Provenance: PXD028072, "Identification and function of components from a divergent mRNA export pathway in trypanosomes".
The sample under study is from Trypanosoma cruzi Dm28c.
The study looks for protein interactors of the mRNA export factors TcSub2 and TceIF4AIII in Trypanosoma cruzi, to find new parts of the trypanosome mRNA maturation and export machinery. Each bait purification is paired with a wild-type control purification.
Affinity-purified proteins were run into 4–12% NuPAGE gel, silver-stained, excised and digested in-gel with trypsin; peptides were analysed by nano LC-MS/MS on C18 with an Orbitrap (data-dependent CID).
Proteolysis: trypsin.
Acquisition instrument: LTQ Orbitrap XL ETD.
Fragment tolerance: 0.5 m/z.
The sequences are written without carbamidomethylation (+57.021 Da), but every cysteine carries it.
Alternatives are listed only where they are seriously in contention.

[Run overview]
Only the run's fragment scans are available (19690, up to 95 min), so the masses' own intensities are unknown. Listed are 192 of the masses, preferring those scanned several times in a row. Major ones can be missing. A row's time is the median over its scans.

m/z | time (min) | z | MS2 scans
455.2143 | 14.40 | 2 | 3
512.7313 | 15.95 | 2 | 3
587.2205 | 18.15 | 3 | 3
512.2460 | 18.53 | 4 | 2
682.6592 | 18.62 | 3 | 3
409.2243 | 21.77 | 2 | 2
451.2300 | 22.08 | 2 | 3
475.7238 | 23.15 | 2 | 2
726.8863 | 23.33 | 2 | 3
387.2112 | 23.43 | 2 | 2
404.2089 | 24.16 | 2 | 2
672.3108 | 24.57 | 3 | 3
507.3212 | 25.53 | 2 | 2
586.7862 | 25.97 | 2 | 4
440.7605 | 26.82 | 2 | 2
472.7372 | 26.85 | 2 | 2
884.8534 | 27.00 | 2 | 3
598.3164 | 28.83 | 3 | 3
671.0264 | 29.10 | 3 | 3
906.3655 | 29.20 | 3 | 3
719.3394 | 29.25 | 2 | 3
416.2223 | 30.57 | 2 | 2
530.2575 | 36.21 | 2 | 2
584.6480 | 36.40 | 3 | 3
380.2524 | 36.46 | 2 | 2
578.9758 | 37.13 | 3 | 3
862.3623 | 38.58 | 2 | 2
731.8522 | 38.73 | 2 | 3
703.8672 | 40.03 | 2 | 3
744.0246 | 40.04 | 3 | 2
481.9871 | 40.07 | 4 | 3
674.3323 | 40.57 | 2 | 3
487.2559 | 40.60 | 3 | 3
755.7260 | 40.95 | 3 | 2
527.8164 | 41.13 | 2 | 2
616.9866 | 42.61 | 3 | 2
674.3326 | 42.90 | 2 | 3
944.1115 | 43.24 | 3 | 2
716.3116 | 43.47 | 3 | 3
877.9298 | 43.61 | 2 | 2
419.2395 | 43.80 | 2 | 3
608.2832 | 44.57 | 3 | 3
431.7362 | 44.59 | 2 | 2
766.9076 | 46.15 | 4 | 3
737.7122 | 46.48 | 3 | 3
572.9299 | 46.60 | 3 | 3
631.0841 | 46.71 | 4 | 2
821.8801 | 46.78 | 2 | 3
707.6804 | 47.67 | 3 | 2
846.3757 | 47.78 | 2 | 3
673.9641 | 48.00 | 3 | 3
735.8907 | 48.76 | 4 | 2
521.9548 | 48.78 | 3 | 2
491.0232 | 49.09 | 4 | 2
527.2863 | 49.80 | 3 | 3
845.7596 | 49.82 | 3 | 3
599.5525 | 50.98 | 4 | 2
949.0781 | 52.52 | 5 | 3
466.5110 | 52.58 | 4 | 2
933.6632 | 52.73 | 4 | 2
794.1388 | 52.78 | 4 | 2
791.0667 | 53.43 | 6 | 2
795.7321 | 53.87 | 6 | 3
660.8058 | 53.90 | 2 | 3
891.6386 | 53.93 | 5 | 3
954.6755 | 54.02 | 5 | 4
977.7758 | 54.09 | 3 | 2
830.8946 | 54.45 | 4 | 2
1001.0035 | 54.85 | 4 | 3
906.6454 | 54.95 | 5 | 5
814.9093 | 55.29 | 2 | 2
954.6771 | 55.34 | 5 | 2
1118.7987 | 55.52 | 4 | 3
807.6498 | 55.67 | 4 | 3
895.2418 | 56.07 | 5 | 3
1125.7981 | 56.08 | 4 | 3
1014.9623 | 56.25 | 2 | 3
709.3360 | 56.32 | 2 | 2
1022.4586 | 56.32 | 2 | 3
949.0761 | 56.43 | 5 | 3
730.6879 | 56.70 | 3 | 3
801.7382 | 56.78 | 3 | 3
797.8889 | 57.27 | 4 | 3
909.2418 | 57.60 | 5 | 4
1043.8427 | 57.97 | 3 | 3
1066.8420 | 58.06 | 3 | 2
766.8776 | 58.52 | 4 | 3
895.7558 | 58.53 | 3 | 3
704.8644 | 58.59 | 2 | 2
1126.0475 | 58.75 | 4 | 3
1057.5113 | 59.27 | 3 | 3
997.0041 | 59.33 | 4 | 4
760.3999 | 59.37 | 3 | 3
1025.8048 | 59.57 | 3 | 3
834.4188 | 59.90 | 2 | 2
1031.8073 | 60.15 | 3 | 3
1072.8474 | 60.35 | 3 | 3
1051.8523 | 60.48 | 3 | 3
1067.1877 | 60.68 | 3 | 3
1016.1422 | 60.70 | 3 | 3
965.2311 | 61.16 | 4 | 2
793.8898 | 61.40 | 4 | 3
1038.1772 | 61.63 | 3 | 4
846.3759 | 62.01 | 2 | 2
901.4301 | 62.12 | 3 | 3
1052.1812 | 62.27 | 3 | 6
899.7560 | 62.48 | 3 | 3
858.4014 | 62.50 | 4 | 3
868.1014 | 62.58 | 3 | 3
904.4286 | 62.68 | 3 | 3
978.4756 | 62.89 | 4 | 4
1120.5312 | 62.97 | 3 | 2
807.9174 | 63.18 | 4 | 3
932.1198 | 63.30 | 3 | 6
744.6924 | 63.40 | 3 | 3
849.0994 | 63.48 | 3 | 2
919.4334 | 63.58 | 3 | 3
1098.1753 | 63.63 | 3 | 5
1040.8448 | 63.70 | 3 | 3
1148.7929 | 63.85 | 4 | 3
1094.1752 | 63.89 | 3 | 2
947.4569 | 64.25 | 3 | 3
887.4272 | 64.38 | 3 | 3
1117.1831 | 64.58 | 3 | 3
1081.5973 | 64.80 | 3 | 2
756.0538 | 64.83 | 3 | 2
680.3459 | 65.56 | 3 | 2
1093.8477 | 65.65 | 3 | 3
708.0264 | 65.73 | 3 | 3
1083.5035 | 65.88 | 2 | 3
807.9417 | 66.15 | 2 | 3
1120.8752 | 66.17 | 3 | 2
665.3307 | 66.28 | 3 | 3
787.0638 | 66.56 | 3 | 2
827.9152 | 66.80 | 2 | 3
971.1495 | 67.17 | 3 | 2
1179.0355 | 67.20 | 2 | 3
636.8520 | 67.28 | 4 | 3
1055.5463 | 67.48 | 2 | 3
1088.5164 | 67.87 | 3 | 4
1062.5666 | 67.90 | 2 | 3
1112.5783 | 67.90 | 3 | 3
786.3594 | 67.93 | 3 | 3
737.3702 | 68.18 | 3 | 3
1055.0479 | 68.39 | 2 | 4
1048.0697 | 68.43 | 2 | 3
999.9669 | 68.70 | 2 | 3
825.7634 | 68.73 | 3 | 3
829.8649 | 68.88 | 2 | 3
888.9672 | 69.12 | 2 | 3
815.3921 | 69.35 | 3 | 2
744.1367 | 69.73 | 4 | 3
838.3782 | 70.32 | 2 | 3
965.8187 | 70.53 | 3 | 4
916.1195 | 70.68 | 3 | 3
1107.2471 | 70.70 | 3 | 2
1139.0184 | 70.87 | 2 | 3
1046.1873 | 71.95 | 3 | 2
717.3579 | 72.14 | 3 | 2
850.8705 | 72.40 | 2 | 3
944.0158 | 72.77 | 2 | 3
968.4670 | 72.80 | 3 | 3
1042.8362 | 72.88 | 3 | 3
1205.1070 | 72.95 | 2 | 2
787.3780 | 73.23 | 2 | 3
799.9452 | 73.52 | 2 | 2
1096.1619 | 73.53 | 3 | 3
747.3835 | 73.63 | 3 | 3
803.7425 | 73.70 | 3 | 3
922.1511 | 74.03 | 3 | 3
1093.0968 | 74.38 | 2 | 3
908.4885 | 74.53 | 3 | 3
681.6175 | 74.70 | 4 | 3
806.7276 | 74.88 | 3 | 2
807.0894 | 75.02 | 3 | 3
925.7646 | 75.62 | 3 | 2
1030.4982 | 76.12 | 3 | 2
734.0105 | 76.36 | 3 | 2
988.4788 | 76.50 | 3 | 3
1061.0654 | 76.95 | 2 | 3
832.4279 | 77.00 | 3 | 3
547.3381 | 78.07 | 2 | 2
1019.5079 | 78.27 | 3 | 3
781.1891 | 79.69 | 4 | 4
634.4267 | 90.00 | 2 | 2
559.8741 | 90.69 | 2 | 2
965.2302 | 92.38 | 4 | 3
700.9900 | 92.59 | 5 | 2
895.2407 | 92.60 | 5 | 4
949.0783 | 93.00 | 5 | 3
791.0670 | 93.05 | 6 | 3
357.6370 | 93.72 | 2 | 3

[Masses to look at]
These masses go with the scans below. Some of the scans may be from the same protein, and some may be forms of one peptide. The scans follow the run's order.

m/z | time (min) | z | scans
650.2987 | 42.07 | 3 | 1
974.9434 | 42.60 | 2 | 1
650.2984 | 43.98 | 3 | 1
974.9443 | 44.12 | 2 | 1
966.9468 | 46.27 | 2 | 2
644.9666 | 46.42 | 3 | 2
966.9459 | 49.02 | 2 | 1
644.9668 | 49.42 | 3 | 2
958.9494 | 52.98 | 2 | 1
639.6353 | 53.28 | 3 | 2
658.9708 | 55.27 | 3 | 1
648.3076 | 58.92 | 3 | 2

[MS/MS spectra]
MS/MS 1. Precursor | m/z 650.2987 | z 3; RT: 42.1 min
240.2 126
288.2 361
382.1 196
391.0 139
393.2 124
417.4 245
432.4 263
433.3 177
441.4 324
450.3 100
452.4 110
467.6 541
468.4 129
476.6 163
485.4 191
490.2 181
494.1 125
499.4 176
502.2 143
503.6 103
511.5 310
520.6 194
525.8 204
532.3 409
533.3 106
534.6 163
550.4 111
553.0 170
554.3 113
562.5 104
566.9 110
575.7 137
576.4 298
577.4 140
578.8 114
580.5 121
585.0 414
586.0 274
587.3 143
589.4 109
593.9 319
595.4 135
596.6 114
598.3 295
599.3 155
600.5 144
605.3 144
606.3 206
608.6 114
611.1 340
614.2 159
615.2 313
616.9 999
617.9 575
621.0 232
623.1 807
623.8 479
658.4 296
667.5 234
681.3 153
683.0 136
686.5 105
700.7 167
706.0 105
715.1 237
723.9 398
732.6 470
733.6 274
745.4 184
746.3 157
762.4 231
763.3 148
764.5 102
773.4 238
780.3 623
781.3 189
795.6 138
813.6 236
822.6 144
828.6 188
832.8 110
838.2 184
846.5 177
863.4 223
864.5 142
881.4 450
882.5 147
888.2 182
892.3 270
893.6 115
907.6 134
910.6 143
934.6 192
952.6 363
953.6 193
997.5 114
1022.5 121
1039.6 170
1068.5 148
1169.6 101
Proposed sequence: EKQVMM[Oxidation]FSATM[Oxidation]TDELR
Assignment confidence: 0.75
Alternative assignments: EKQVM[Oxidation]MFSATM[Oxidation]TDELR, 0.25
Localization is not certain.
From: RNA helicase (TCDM_04204, V5B1V6)
Identified fragments (top candidate): 240.2 b2-H2O+ | 288.2 y2+ | 417.4 y3+ | 441.4 y7++ | 485.4 b4+ | 499.4 b8++ | 520.6 y9++ | 532.3 y4+ | 533.3 y4+ isotope | 585.0 b10++ or y10-H2O++ | 593.9 y10++ | 667.5 y11++ | 732.6 y12++ | 745.4 b6-H2O+ | 780.3 y6+ | 781.3 y6+ isotope | 846.5 y14++ | 881.4 y7+ | 882.5 y7+ isotope | 888.2 b15++ | 910.6 y15++ or b7+ | 952.6 y8+ | 953.6 y8+ isotope | 997.5 b8+ | 1039.6 y9+ | 1068.5 b9+ | 1169.6 b10+

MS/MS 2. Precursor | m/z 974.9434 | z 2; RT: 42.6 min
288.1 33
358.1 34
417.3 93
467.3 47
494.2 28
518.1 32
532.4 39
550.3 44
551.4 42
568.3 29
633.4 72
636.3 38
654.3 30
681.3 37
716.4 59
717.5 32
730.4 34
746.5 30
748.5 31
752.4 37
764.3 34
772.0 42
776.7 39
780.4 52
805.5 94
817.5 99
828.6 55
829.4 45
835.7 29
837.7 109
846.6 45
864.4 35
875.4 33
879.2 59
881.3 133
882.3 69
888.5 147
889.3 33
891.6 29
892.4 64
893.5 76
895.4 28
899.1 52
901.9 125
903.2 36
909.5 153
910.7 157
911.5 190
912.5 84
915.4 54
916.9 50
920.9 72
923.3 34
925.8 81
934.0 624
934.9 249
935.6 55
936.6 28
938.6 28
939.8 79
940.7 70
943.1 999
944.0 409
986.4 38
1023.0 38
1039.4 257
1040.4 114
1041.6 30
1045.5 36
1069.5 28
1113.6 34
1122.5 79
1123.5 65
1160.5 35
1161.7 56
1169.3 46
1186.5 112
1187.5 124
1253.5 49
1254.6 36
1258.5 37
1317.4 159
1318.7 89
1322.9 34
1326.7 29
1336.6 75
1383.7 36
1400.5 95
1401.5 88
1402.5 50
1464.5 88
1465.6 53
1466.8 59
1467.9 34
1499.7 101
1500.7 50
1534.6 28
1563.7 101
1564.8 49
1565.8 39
Proposed sequence: EKQVM[Oxidation]MFSATM[Oxidation]TDELR
Assignment confidence: 0.95
From: RNA helicase (TCDM_04204, V5B1V6)
Identified fragments: 288.1 y2+ | 358.1 a3+ | 417.3 y3+ | 467.3 b4-H2O+ | 633.4 y5+ | 780.4 y6+ | 864.4 y7-NH3+ | 881.3 y7+ | 892.4 b7-H2O+ | 893.5 b7-NH3+ | 910.7 y15++ or b7+ | 1039.4 y9+ | 1040.4 y9+ isotope | 1186.5 y10+ | 1317.4 y11+ | 1400.5 b12-NH3+ | 1401.5 b12-NH3+ isotope | 1464.5 y12+ | 1465.6 y12+ isotope | 1563.7 y13+ | 1564.8 y13+ isotope

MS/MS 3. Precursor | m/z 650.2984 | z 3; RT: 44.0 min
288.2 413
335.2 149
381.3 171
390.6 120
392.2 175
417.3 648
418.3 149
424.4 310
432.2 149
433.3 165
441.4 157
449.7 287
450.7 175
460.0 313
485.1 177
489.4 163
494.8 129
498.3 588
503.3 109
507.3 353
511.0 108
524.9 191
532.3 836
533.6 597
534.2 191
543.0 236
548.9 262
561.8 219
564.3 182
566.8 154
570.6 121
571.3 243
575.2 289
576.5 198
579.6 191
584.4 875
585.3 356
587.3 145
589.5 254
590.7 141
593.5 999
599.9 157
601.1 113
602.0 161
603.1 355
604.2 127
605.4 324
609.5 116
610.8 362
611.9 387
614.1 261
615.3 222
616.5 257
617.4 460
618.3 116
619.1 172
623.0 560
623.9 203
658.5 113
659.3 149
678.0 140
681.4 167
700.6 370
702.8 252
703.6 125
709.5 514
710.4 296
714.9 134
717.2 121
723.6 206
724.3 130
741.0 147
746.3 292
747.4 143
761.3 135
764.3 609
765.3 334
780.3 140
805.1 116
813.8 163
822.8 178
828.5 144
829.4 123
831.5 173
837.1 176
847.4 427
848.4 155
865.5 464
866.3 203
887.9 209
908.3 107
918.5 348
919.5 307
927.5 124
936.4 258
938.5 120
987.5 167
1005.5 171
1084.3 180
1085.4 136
Proposed sequence: EKQVM[Oxidation]M[Oxidation]FSATMTDELR
Assignment confidence: 0.99
From: RNA helicase (TCDM_04204, V5B1V6)
Identified fragments: 288.2 y2+ | 417.3 y3+ | 418.3 y3+ isotope | 507.3 b8++ | 532.3 y4+ | 543.0 b9++ | 593.5 b10++ | 709.5 b12++ | 746.3 y6-H2O+ | 761.3 b6-H2O+ | 764.3 y6+ | 765.3 y6+ isotope | 831.5 b14++ | 865.5 y7+ | 866.3 y7+ isotope | 887.9 b15++ | 936.4 y8+

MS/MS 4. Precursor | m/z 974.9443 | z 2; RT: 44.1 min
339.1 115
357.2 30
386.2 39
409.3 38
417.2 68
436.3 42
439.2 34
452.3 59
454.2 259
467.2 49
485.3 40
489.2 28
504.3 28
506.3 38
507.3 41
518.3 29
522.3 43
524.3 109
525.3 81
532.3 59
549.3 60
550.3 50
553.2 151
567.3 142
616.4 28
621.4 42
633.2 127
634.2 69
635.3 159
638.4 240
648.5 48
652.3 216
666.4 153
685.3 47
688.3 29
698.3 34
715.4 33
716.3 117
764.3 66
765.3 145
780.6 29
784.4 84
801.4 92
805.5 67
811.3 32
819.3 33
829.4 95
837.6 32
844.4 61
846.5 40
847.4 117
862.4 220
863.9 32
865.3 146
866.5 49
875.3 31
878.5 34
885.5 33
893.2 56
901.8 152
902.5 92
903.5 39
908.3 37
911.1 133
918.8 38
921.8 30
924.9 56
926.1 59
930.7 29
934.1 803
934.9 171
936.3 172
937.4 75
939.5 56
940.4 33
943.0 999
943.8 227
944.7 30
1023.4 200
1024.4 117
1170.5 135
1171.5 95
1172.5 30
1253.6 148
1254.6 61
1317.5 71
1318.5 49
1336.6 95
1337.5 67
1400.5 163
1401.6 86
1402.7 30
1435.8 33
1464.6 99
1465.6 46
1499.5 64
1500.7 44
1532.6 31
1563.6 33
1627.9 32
The same neutral mass as scan 3, in a different charge state and at about the same time. Recurring here: that scan's y3+, y4+, y6+, y7+ and y8+.
Proposed sequence: EKQVM[Oxidation]M[Oxidation]FSATMTDELR
Assignment confidence: 0.99
From: RNA helicase (TCDM_04204, V5B1V6)
Identified fragments: 386.2 b3+ | 417.2 y3+ | 467.2 b4-H2O+ | 485.3 b4+ | 532.3 y4+ | 633.2 y5+ | 634.2 y5+ isotope | 764.3 y6+ | 847.4 y7-H2O+ | 865.3 y7+ | 908.3 b7-H2O+ | 936.3 y8+ | 937.4 y8+ isotope | 1023.4 y9+ | 1024.4 y9+ isotope | 1170.5 y10+ | 1171.5 y10+ isotope | 1317.5 y11+ | 1318.5 y11+ isotope | 1400.5 b12-NH3+ | 1401.6 b12-NH3+ isotope | 1464.6 y12+ | 1465.6 y12+ isotope | 1532.6 b13+ | 1563.6 y13+

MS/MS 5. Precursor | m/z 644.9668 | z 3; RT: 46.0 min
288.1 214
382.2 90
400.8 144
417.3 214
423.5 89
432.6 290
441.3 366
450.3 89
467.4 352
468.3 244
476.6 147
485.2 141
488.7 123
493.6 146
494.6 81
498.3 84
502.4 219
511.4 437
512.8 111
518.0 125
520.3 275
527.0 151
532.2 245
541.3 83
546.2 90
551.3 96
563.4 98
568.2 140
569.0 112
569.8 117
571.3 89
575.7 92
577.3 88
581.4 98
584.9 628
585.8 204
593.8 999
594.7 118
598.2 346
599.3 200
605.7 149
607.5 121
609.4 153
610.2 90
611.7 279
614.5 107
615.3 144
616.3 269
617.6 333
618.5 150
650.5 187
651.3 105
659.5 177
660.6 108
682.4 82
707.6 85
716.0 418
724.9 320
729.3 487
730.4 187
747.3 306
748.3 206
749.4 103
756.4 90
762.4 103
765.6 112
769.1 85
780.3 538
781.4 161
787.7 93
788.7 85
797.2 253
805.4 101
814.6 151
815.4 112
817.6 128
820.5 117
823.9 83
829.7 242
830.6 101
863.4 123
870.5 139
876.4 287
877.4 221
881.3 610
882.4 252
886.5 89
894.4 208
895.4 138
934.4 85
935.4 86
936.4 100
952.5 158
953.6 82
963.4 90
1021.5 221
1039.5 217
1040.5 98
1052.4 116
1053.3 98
Relative to scan 2, this peptide measures about 15.99 Da lighter. Shared peaks include scan 2's y2+, y3+, y6+, y7+ and y9+.
Proposed sequence: EKQVMMFSATM[Oxidation]TDELR
Assignment confidence: 0.99
From: RNA helicase (TCDM_04204, V5B1V6)
Identified fragments: 288.1 y2+ | 417.3 y3+ | 441.3 y7++ | 485.2 b4+ | 520.3 y9++ | 532.2 y4+ | 577.3 b10++ | 593.8 y10++ | 598.2 b5-H2O+ | 615.3 y5-H2O+ | 616.3 b5+ | 659.5 y11++ | 724.9 y12++ | 729.3 b6-H2O+ | 730.4 b6-H2O+ isotope | 747.3 b6+ | 780.3 y6+ | 781.4 y6+ isotope | 876.4 b7-H2O+ | 881.3 y7+ | 882.4 y7+ isotope | 894.4 b7+ | 895.4 b7+ isotope | 1039.5 y9+ | 1040.5 y9+ isotope | 1052.4 b9+ | 1053.3 b9+ isotope

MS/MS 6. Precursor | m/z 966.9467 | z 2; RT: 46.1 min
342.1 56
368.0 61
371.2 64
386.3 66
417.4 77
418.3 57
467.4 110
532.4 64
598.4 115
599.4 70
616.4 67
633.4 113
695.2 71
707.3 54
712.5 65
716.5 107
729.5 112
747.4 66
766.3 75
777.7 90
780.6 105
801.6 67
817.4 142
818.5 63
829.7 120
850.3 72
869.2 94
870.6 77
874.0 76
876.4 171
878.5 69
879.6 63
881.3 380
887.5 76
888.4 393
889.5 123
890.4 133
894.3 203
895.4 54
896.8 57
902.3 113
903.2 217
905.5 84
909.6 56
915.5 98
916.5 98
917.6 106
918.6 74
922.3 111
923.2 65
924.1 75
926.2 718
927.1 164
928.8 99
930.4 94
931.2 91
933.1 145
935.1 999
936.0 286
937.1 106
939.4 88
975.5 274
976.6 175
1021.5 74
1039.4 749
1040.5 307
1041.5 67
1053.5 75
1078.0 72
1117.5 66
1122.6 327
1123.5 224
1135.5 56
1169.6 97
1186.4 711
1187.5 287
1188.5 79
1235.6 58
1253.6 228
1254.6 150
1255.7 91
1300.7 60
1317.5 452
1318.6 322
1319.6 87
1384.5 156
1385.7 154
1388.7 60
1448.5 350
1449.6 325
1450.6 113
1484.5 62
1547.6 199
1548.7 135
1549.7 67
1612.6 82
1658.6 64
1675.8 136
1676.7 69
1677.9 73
Same neutral mass as scan 5, in a different charge state and at about the same time. The peaks in common include that scan's b6+, b7+, y7+ and y9+.
Proposed sequence: EKQVMMFSATM[Oxidation]TDELR
Assignment confidence: 0.99
From: RNA helicase (TCDM_04204, V5B1V6)
Identified fragments: 368.0 b3-H2O+ | 386.3 b3+ | 598.4 b5-H2O+ | 747.4 b6+ | 876.4 b7-H2O+ | 881.3 y7+ | 894.3 b7+ | 895.4 b7+ isotope | 902.3 y15++ | 1021.5 y9-H2O+ | 1039.4 y9+ | 1040.5 y9+ isotope | 1135.5 b10-H2O+ | 1186.4 y10+ | 1187.5 y10+ isotope | 1317.5 y11+ | 1318.6 y11+ isotope | 1384.5 b12-NH3+ | 1385.7 b12-NH3+ isotope | 1448.5 y12+ | 1449.6 y12+ isotope | 1547.6 y13+ | 1548.7 y13+ isotope | 1658.6 y14-NH3+ | 1675.8 y14+ | 1676.7 y14+ isotope

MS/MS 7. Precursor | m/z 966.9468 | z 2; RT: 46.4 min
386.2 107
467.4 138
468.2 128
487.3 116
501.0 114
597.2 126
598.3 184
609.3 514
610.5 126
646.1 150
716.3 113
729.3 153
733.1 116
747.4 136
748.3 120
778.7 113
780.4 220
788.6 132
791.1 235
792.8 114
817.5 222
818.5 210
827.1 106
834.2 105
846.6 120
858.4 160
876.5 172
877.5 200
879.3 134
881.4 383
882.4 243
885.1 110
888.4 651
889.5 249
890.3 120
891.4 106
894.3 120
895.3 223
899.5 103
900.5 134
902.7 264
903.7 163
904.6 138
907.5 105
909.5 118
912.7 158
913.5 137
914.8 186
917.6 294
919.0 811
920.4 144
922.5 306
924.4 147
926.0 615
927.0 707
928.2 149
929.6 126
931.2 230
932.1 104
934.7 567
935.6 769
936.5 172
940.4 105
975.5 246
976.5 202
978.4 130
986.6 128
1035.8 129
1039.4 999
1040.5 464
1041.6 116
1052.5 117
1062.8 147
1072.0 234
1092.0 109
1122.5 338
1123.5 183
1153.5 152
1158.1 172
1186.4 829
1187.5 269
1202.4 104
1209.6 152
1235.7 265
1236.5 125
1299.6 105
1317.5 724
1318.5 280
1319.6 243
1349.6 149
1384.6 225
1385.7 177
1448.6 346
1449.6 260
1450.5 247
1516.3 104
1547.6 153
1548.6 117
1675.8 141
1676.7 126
Same precursor as scan 6 and at about the same time. Shared peaks include scan 6's b7+, y7+, y9+, y10+, y11+, y12+, y13+ and y14+.
Proposed sequence: EKQVMMFSATM[Oxidation]TDELR
Assignment confidence: 0.99
From: RNA helicase (TCDM_04204, V5B1V6)
Identified fragments: 386.2 b3+ | 598.3 b5-H2O+ | 729.3 b6-H2O+ | 747.4 b6+ | 780.4 y6+ | 881.4 y7+ | 882.4 y7+ isotope | 894.3 b7+ | 1039.4 y9+ | 1040.5 y9+ isotope | 1052.5 b9+ | 1153.5 b10+ | 1186.4 y10+ | 1187.5 y10+ isotope | 1317.5 y11+ | 1318.5 y11+ isotope | 1448.6 y12+ | 1449.6 y12+ isotope | 1547.6 y13+ | 1548.6 y13+ isotope | 1675.8 y14+ | 1676.7 y14+ isotope

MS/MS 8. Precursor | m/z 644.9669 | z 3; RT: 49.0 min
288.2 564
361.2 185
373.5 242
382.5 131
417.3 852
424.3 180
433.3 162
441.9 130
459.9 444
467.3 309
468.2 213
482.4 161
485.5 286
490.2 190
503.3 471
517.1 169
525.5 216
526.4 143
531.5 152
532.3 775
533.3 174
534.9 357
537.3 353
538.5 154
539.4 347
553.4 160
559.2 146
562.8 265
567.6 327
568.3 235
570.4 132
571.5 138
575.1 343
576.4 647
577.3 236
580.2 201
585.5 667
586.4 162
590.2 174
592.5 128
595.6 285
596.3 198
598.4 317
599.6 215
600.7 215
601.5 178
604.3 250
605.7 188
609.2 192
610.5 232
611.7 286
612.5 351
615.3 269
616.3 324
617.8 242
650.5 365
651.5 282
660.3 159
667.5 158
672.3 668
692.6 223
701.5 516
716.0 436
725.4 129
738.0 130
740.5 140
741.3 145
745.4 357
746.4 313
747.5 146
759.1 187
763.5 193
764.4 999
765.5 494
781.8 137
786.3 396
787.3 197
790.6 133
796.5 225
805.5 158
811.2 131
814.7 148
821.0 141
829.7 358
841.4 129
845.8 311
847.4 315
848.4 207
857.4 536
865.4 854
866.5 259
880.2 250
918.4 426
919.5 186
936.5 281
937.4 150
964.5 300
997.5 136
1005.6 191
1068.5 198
The same precursor as scan 5, but 3 min later. A modification may sit on another residue here, which would move the fragments between the two sites. Recurring here: scan 5's b5+, y2+, y3+ and y4+.
Proposed sequence: EKQVMM[Oxidation]FSATMTDELR
Assignment confidence: 0.60
Alternative assignments: EKQVM[Oxidation]MFSATMTDELR, 0.35
Localization is not certain.
From: RNA helicase (TCDM_04204, V5B1V6)
Identified fragments (top candidate): 288.2 y2+ | 417.3 y3+ | 532.3 y4+ | 533.3 y4+ isotope | 534.9 b9++ | 585.5 b10++ | 615.3 y5-H2O+ | 616.3 b5+ | 701.5 b12++ | 759.1 b13++ | 764.4 y6+ | 765.5 y6+ isotope | 865.4 y7+ | 866.5 y7+ isotope | 880.2 b15++ | 936.5 y8+ | 937.4 y8+ isotope | 997.5 b8+ | 1068.5 b9+

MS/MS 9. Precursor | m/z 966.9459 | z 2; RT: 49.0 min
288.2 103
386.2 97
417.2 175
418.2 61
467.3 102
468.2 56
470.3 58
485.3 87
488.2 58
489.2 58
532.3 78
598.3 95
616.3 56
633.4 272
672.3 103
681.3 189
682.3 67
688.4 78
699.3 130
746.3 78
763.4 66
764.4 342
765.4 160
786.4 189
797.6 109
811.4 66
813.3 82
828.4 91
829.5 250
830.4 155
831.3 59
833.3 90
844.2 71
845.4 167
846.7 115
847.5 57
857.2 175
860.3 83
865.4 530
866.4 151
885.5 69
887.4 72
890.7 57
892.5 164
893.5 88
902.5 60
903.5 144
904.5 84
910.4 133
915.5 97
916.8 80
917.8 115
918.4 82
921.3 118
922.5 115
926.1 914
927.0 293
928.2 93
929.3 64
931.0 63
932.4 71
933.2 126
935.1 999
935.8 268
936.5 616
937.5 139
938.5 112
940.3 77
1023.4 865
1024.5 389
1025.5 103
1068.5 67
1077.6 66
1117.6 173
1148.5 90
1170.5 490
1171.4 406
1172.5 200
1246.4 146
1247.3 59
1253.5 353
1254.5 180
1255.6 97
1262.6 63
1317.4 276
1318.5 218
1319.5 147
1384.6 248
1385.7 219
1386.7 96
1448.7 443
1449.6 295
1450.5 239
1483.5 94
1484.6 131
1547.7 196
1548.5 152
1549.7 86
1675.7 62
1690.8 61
Same neutral mass as scan 5, in a different charge state, but 3 min later. A modification may sit on another residue here, which would move the fragments between the two sites. Shared peaks include scan 5's b4+, y2+, y3+ and y4+.
Proposed sequence: EKQVMM[Oxidation]FSATMTDELR
Assignment confidence: 0.95
From: RNA helicase (TCDM_04204, V5B1V6)
Identified fragments: 288.2 y2+ | 386.2 b3+ | 417.2 y3+ | 418.2 y3+ isotope | 467.3 b4-H2O+ | 485.3 b4+ | 532.3 y4+ | 598.3 b5-H2O+ | 633.4 y5+ | 763.4 b6+ | 764.4 y6+ | 765.4 y6+ isotope | 847.5 y7-H2O+ | 865.4 y7+ | 866.4 y7+ isotope | 892.5 b7-H2O+ | 893.5 b7-H2O+ isotope | 902.5 y15++ | 910.4 b7+ | 918.4 y8-H2O+ | 936.5 y8+ | 937.5 y8+ isotope | 1023.4 y9+ | 1024.5 y9+ isotope | 1068.5 b9+ | 1170.5 y10+ | 1171.4 y10+ isotope | 1317.4 y11+ | 1318.5 y11+ isotope | 1384.6 b12-NH3+ | 1385.7 b12-NH3+ isotope | 1448.7 y12+ | 1449.6 y12+ isotope | 1547.7 y13+ | 1548.5 y13+ isotope | 1675.7 y14+

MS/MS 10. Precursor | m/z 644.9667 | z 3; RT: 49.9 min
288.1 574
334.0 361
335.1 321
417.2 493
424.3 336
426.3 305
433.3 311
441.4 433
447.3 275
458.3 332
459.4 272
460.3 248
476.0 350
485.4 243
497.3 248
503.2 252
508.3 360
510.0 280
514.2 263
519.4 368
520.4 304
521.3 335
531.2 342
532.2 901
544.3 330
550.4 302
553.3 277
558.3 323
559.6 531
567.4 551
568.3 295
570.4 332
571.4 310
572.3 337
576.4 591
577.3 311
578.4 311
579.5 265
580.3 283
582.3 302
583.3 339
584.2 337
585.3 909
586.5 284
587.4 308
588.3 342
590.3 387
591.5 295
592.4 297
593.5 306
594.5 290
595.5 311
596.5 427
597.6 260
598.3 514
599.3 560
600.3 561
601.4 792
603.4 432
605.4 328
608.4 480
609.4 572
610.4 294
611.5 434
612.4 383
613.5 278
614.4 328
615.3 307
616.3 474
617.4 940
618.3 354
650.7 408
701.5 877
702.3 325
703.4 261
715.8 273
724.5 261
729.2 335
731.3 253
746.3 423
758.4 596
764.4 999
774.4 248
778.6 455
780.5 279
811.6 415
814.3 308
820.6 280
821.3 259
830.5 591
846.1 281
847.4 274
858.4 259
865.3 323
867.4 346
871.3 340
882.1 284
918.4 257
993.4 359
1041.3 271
Proposed sequence: EKQVMM[Oxidation]FSATMTDELR
Assignment confidence: 0.45
Alternative assignments: EKQVM[Oxidation]MFSATMTDELR, 0.45; EKQVMMFSATM[Oxidation]TDELR, 0.05
Localization is not certain.
From: RNA helicase (TCDM_04204, V5B1V6)
Identified fragments (top candidate): 288.1 y2+ | 417.2 y3+ | 485.4 b4+ | 503.2 y9-H2O++ | 514.2 y4-H2O+ | 532.2 y4+ | 585.3 b10++ | 616.3 b5+ | 701.5 b12++ | 715.8 y12-H2O++ | 764.4 y6+ | 774.4 y13++ | 865.3 y7+ | 918.4 y8-H2O+

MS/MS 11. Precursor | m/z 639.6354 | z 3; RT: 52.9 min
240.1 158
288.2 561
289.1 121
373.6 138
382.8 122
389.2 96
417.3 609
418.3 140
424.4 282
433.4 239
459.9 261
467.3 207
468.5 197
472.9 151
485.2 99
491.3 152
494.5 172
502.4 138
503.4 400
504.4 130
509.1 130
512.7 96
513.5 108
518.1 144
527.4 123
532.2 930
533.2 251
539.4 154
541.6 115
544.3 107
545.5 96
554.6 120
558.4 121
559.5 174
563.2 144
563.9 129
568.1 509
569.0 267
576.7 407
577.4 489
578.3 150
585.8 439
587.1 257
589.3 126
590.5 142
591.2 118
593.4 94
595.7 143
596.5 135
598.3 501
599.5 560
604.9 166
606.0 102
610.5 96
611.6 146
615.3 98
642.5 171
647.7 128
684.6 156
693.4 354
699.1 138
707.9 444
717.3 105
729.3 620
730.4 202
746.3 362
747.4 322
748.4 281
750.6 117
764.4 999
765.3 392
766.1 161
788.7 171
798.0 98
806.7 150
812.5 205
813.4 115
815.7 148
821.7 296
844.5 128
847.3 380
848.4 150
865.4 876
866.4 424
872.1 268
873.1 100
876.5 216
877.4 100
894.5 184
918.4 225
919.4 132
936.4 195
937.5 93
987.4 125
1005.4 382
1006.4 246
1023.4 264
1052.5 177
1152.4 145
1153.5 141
Compared with scan 9, the neutral mass is about 15.99 Da lighter. Shared peaks include scan 9's b4+, y2+, y3+, y4+, y6+, y7+, y8+ and y9+. Shifted by that mass: that scan's b9+ to 1052.5.
Proposed sequence: EKQVMMFSATMTDELR
Assignment confidence: 0.99
From: RNA helicase (TCDM_04204, V5B1V6)
Identified fragments: 240.1 b2-H2O+ | 288.2 y2+ | 417.3 y3+ | 418.3 y3+ isotope | 467.3 b4-H2O+ | 485.2 b4+ | 491.3 b8++ | 532.2 y4+ | 533.2 y4+ isotope | 577.4 b10++ | 585.8 y10++ | 598.3 b5-H2O+ | 615.3 y5-H2O+ | 693.4 b12++ | 729.3 b6-H2O+ | 764.4 y6+ | 765.3 y6+ isotope | 865.4 y7+ | 866.4 y7+ isotope | 872.1 b15++ | 894.5 y15++ or b7+ | 936.4 y8+ | 937.5 y8+ isotope | 1023.4 y9+ | 1052.5 b9+

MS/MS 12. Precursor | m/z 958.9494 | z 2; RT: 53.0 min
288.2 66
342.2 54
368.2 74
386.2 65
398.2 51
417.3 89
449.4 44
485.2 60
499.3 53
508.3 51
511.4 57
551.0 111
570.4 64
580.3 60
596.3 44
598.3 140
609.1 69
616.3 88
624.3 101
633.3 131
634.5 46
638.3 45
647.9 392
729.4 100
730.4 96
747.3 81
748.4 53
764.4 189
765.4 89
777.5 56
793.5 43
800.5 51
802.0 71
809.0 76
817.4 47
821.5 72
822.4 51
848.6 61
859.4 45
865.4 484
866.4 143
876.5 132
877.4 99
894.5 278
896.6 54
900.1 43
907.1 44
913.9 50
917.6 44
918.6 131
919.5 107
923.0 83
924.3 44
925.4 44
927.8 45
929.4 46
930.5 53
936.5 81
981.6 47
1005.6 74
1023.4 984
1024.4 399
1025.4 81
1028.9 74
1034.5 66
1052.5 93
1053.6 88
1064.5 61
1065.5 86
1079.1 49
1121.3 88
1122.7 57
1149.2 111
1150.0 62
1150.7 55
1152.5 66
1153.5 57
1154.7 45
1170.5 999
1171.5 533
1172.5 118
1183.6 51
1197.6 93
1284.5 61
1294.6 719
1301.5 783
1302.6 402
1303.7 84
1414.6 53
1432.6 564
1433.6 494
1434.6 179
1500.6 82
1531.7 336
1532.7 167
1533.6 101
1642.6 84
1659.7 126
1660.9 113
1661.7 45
The same neutral mass as scan 11, at another charge and at about the same time. Shared peaks include scan 11's b4+, b9+, y2+, y3+, y6+, y7+, y8+ and y9+.
Proposed sequence: EKQVMMFSATMTDELR
Assignment confidence: 0.99
From: RNA helicase (TCDM_04204, V5B1V6)
Identified fragments: 288.2 y2+ | 368.2 b3-H2O+ | 386.2 b3+ | 417.3 y3+ | 485.2 b4+ | 598.3 b5-H2O+ | 616.3 b5+ | 633.3 y5+ | 634.5 y5+ isotope | 729.4 b6-H2O+ | 747.3 b6+ | 764.4 y6+ | 765.4 y6+ isotope | 865.4 y7+ | 876.5 b7-H2O+ | 894.5 b7+ | 936.5 y8+ | 1023.4 y9+ | 1024.4 y9+ isotope | 1034.5 b9-H2O+ | 1052.5 b9+ | 1152.5 y10-H2O+ | 1170.5 y10+ | 1171.5 y10+ isotope | 1301.5 y11+ | 1302.6 y11+ isotope | 1414.6 y12-H2O+ | 1432.6 y12+ | 1433.6 y12+ isotope | 1500.6 b13+ | 1531.7 y13+ | 1532.7 y13+ isotope | 1659.7 y14+ | 1660.9 y14+ isotope

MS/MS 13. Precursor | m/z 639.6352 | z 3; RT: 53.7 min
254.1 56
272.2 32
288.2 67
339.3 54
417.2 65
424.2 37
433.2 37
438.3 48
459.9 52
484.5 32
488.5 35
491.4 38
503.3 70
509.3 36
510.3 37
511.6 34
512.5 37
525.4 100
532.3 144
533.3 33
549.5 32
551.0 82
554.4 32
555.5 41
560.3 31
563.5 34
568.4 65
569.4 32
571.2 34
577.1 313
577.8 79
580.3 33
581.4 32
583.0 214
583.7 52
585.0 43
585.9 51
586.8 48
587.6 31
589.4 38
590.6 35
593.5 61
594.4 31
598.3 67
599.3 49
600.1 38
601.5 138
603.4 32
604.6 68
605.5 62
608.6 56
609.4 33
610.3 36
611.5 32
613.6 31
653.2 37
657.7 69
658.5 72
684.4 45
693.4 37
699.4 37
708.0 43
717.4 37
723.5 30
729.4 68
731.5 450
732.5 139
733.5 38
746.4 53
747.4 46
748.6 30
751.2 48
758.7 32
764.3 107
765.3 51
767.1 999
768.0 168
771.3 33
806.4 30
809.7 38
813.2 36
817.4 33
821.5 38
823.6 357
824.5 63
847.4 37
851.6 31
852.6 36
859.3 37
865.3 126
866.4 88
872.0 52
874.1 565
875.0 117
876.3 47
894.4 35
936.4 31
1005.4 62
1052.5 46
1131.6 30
Same neutral mass as scan 12, in a different charge state. Recurring here: scan 12's b7+, b9+, y2+, y3+, y6+, y7+ and y8+.
Proposed sequence: EKQVMMFSATMTDELR
Assignment confidence: 0.99
From: RNA helicase (TCDM_04204, V5B1V6)
Identified fragments: 288.2 y2+ | 417.2 y3+ | 532.3 y4+ | 533.3 y4+ isotope | 577.1 b10++ | 598.3 b5-H2O+ | 729.4 b6-H2O+ | 764.3 y6+ | 765.3 y6+ isotope | 847.4 y7-H2O+ | 865.3 y7+ | 866.4 y7+ isotope | 894.4 b7+ | 936.4 y8+ | 1052.5 b9+

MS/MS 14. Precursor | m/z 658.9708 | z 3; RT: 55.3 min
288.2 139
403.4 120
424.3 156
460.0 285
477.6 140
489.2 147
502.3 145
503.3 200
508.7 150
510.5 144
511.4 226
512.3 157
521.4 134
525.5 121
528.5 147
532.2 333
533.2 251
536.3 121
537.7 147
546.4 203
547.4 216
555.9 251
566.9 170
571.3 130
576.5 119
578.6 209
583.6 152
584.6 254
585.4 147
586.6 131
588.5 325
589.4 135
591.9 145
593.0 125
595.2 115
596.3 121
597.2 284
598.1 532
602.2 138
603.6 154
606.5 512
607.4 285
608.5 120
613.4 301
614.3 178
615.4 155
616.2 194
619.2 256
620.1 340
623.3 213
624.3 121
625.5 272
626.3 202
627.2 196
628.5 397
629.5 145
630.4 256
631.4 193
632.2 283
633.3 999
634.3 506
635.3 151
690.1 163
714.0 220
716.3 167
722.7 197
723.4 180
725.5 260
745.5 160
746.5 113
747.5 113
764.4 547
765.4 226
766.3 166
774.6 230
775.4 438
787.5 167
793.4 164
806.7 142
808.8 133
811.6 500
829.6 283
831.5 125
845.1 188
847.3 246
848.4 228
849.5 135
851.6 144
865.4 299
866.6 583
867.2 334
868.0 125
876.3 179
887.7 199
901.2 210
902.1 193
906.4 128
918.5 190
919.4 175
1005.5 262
Proposed sequence: [Acetyl]-EKQVM[Oxidation]MFSATMTDELR
Assignment confidence: 0.50
Alternative assignments: [Acetyl]-EKQVMM[Oxidation]FSATMTDELR, 0.30
Localization is not certain.
From: RNA helicase (TCDM_04204, V5B1V6), if the peptide is right
Identified fragments (top candidate): 288.2 y2+ | 532.2 y4+ | 555.9 b9++ | 606.5 b10++ | 633.3 y5+ | 634.3 y5+ isotope | 764.4 y6+ | 765.4 y6+ isotope | 774.6 y13++ | 865.4 y7+ | 901.2 b15++

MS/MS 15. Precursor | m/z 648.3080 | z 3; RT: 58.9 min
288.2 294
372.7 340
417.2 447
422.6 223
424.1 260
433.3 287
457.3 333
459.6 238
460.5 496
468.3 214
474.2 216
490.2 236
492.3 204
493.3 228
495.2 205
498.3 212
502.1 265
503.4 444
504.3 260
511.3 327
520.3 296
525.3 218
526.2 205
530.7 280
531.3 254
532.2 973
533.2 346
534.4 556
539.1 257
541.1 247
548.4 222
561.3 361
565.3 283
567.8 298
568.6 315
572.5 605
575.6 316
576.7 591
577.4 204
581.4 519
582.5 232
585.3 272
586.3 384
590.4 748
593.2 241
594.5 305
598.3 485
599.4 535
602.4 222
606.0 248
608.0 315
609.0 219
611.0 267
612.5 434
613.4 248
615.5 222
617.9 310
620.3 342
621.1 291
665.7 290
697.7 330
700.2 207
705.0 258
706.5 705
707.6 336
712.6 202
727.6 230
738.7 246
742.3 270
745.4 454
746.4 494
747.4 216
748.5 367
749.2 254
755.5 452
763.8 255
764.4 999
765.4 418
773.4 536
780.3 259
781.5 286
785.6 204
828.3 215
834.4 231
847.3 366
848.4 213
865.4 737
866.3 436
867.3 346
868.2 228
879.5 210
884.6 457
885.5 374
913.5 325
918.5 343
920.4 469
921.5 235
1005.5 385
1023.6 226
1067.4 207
Compared with scan 11, the neutral mass is about 26.02 Da heavier. Shared peaks include scan 11's y2+, y3+, y4+, y6+, y7+ and y10++. Shifted by that mass, divided by the ion's charge: that scan's b4+ to 511.3, b10++ to 590.4, b12++ to 706.5.
Proposed sequence: [Delta:H(2)C(2)]-EKQVMMFSATMTDELR
Assignment confidence: 0.80
From: RNA helicase (TCDM_04204, V5B1V6), if the peptide is right
Identified fragments: 288.2 y2+ | 417.2 y3+ | 493.3 b4-H2O+ | 511.3 b4+ | 532.2 y4+ | 533.2 y4+ isotope | 586.3 y10++ | 590.4 b10++ | 706.5 b12++ | 763.8 b13++ | 764.4 y6+ | 765.4 y6+ isotope | 773.4 b6+ | 828.3 b14++ | 865.4 y7+ | 866.3 y7+ isotope | 920.4 b7+ | 921.5 b7+ isotope

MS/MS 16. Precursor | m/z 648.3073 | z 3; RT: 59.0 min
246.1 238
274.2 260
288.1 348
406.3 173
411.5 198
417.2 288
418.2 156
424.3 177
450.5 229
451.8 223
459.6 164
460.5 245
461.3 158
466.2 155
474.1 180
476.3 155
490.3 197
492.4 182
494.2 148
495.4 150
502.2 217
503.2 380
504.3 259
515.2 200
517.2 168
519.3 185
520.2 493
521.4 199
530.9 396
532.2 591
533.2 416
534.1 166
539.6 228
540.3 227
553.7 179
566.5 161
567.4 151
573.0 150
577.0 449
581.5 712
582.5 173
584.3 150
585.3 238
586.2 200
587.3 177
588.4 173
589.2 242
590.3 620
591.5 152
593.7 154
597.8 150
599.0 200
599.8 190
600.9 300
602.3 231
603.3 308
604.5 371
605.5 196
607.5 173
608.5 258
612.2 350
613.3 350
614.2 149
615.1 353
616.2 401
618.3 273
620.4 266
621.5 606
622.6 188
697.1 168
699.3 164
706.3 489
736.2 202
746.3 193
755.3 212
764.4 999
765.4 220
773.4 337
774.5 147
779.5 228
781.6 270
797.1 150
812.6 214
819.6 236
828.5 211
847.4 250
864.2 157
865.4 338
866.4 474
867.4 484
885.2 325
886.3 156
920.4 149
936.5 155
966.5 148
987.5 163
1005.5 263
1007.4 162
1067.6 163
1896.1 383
Relative to scan 11, this peptide measures about 26.02 Da heavier. Shared peaks include scan 11's y2+, y3+, y4+, y6+, y7+ and y8+. Shifted by that mass, divided by the ion's charge: scan 11's b10++ to 590.3, b12++ to 706.3, b15++ to 885.2.
Proposed sequence: [Delta:H(2)C(2)]-EKQVMMFSATMTDELR
Assignment confidence: 0.65
From: RNA helicase (TCDM_04204, V5B1V6), if the peptide is right
Identified fragments: 288.1 y2+ | 417.2 y3+ | 494.2 b4-NH3+ | 495.4 b8-H2O++ | 515.2 y4-NH3+ | 530.9 b9-H2O++ | 532.2 y4+ | 539.6 b9++ | 581.5 b10-H2O++ | 590.3 b10++ | 706.3 b12++ | 746.3 y6-H2O+ | 764.4 y6+ | 765.4 y6+ isotope | 773.4 b6+ | 774.5 b6+ isotope | 828.5 b14++ | 865.4 y7+ | 885.2 b15++ | 920.4 b7+ | 936.5 y8+ | 1007.4 b8+

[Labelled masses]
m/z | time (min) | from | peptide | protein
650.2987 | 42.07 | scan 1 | EKQVMM[Oxidation]FSATM[Oxidation]TDELR (site uncertain) | RNA helicase (V5B1V6)
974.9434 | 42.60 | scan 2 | EKQVM[Oxidation]MFSATM[Oxidation]TDELR | RNA helicase (V5B1V6)
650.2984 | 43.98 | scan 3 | EKQVM[Oxidation]M[Oxidation]FSATMTDELR | RNA helicase (V5B1V6)
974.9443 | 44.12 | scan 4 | EKQVM[Oxidation]M[Oxidation]FSATMTDELR | RNA helicase (V5B1V6)
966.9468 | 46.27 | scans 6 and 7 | EKQVMMFSATM[Oxidation]TDELR | RNA helicase (V5B1V6)
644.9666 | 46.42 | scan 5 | EKQVMMFSATM[Oxidation]TDELR | RNA helicase (V5B1V6)
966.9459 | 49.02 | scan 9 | EKQVMM[Oxidation]FSATMTDELR | RNA helicase (V5B1V6)
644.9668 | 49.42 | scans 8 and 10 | EKQVMM[Oxidation]FSATMTDELR (site uncertain) | RNA helicase (V5B1V6)
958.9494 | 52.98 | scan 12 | EKQVMMFSATMTDELR | RNA helicase (V5B1V6)
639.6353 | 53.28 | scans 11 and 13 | EKQVMMFSATMTDELR | RNA helicase (V5B1V6)
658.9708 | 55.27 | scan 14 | [Acetyl]-EKQVM[Oxidation]MFSATMTDELR (only a guess) | RNA helicase (V5B1V6), if the peptide is right
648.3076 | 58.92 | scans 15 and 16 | [Delta:H(2)C(2)]-EKQVMMFSATMTDELR (uncertain) | RNA helicase (V5B1V6), if the peptide is right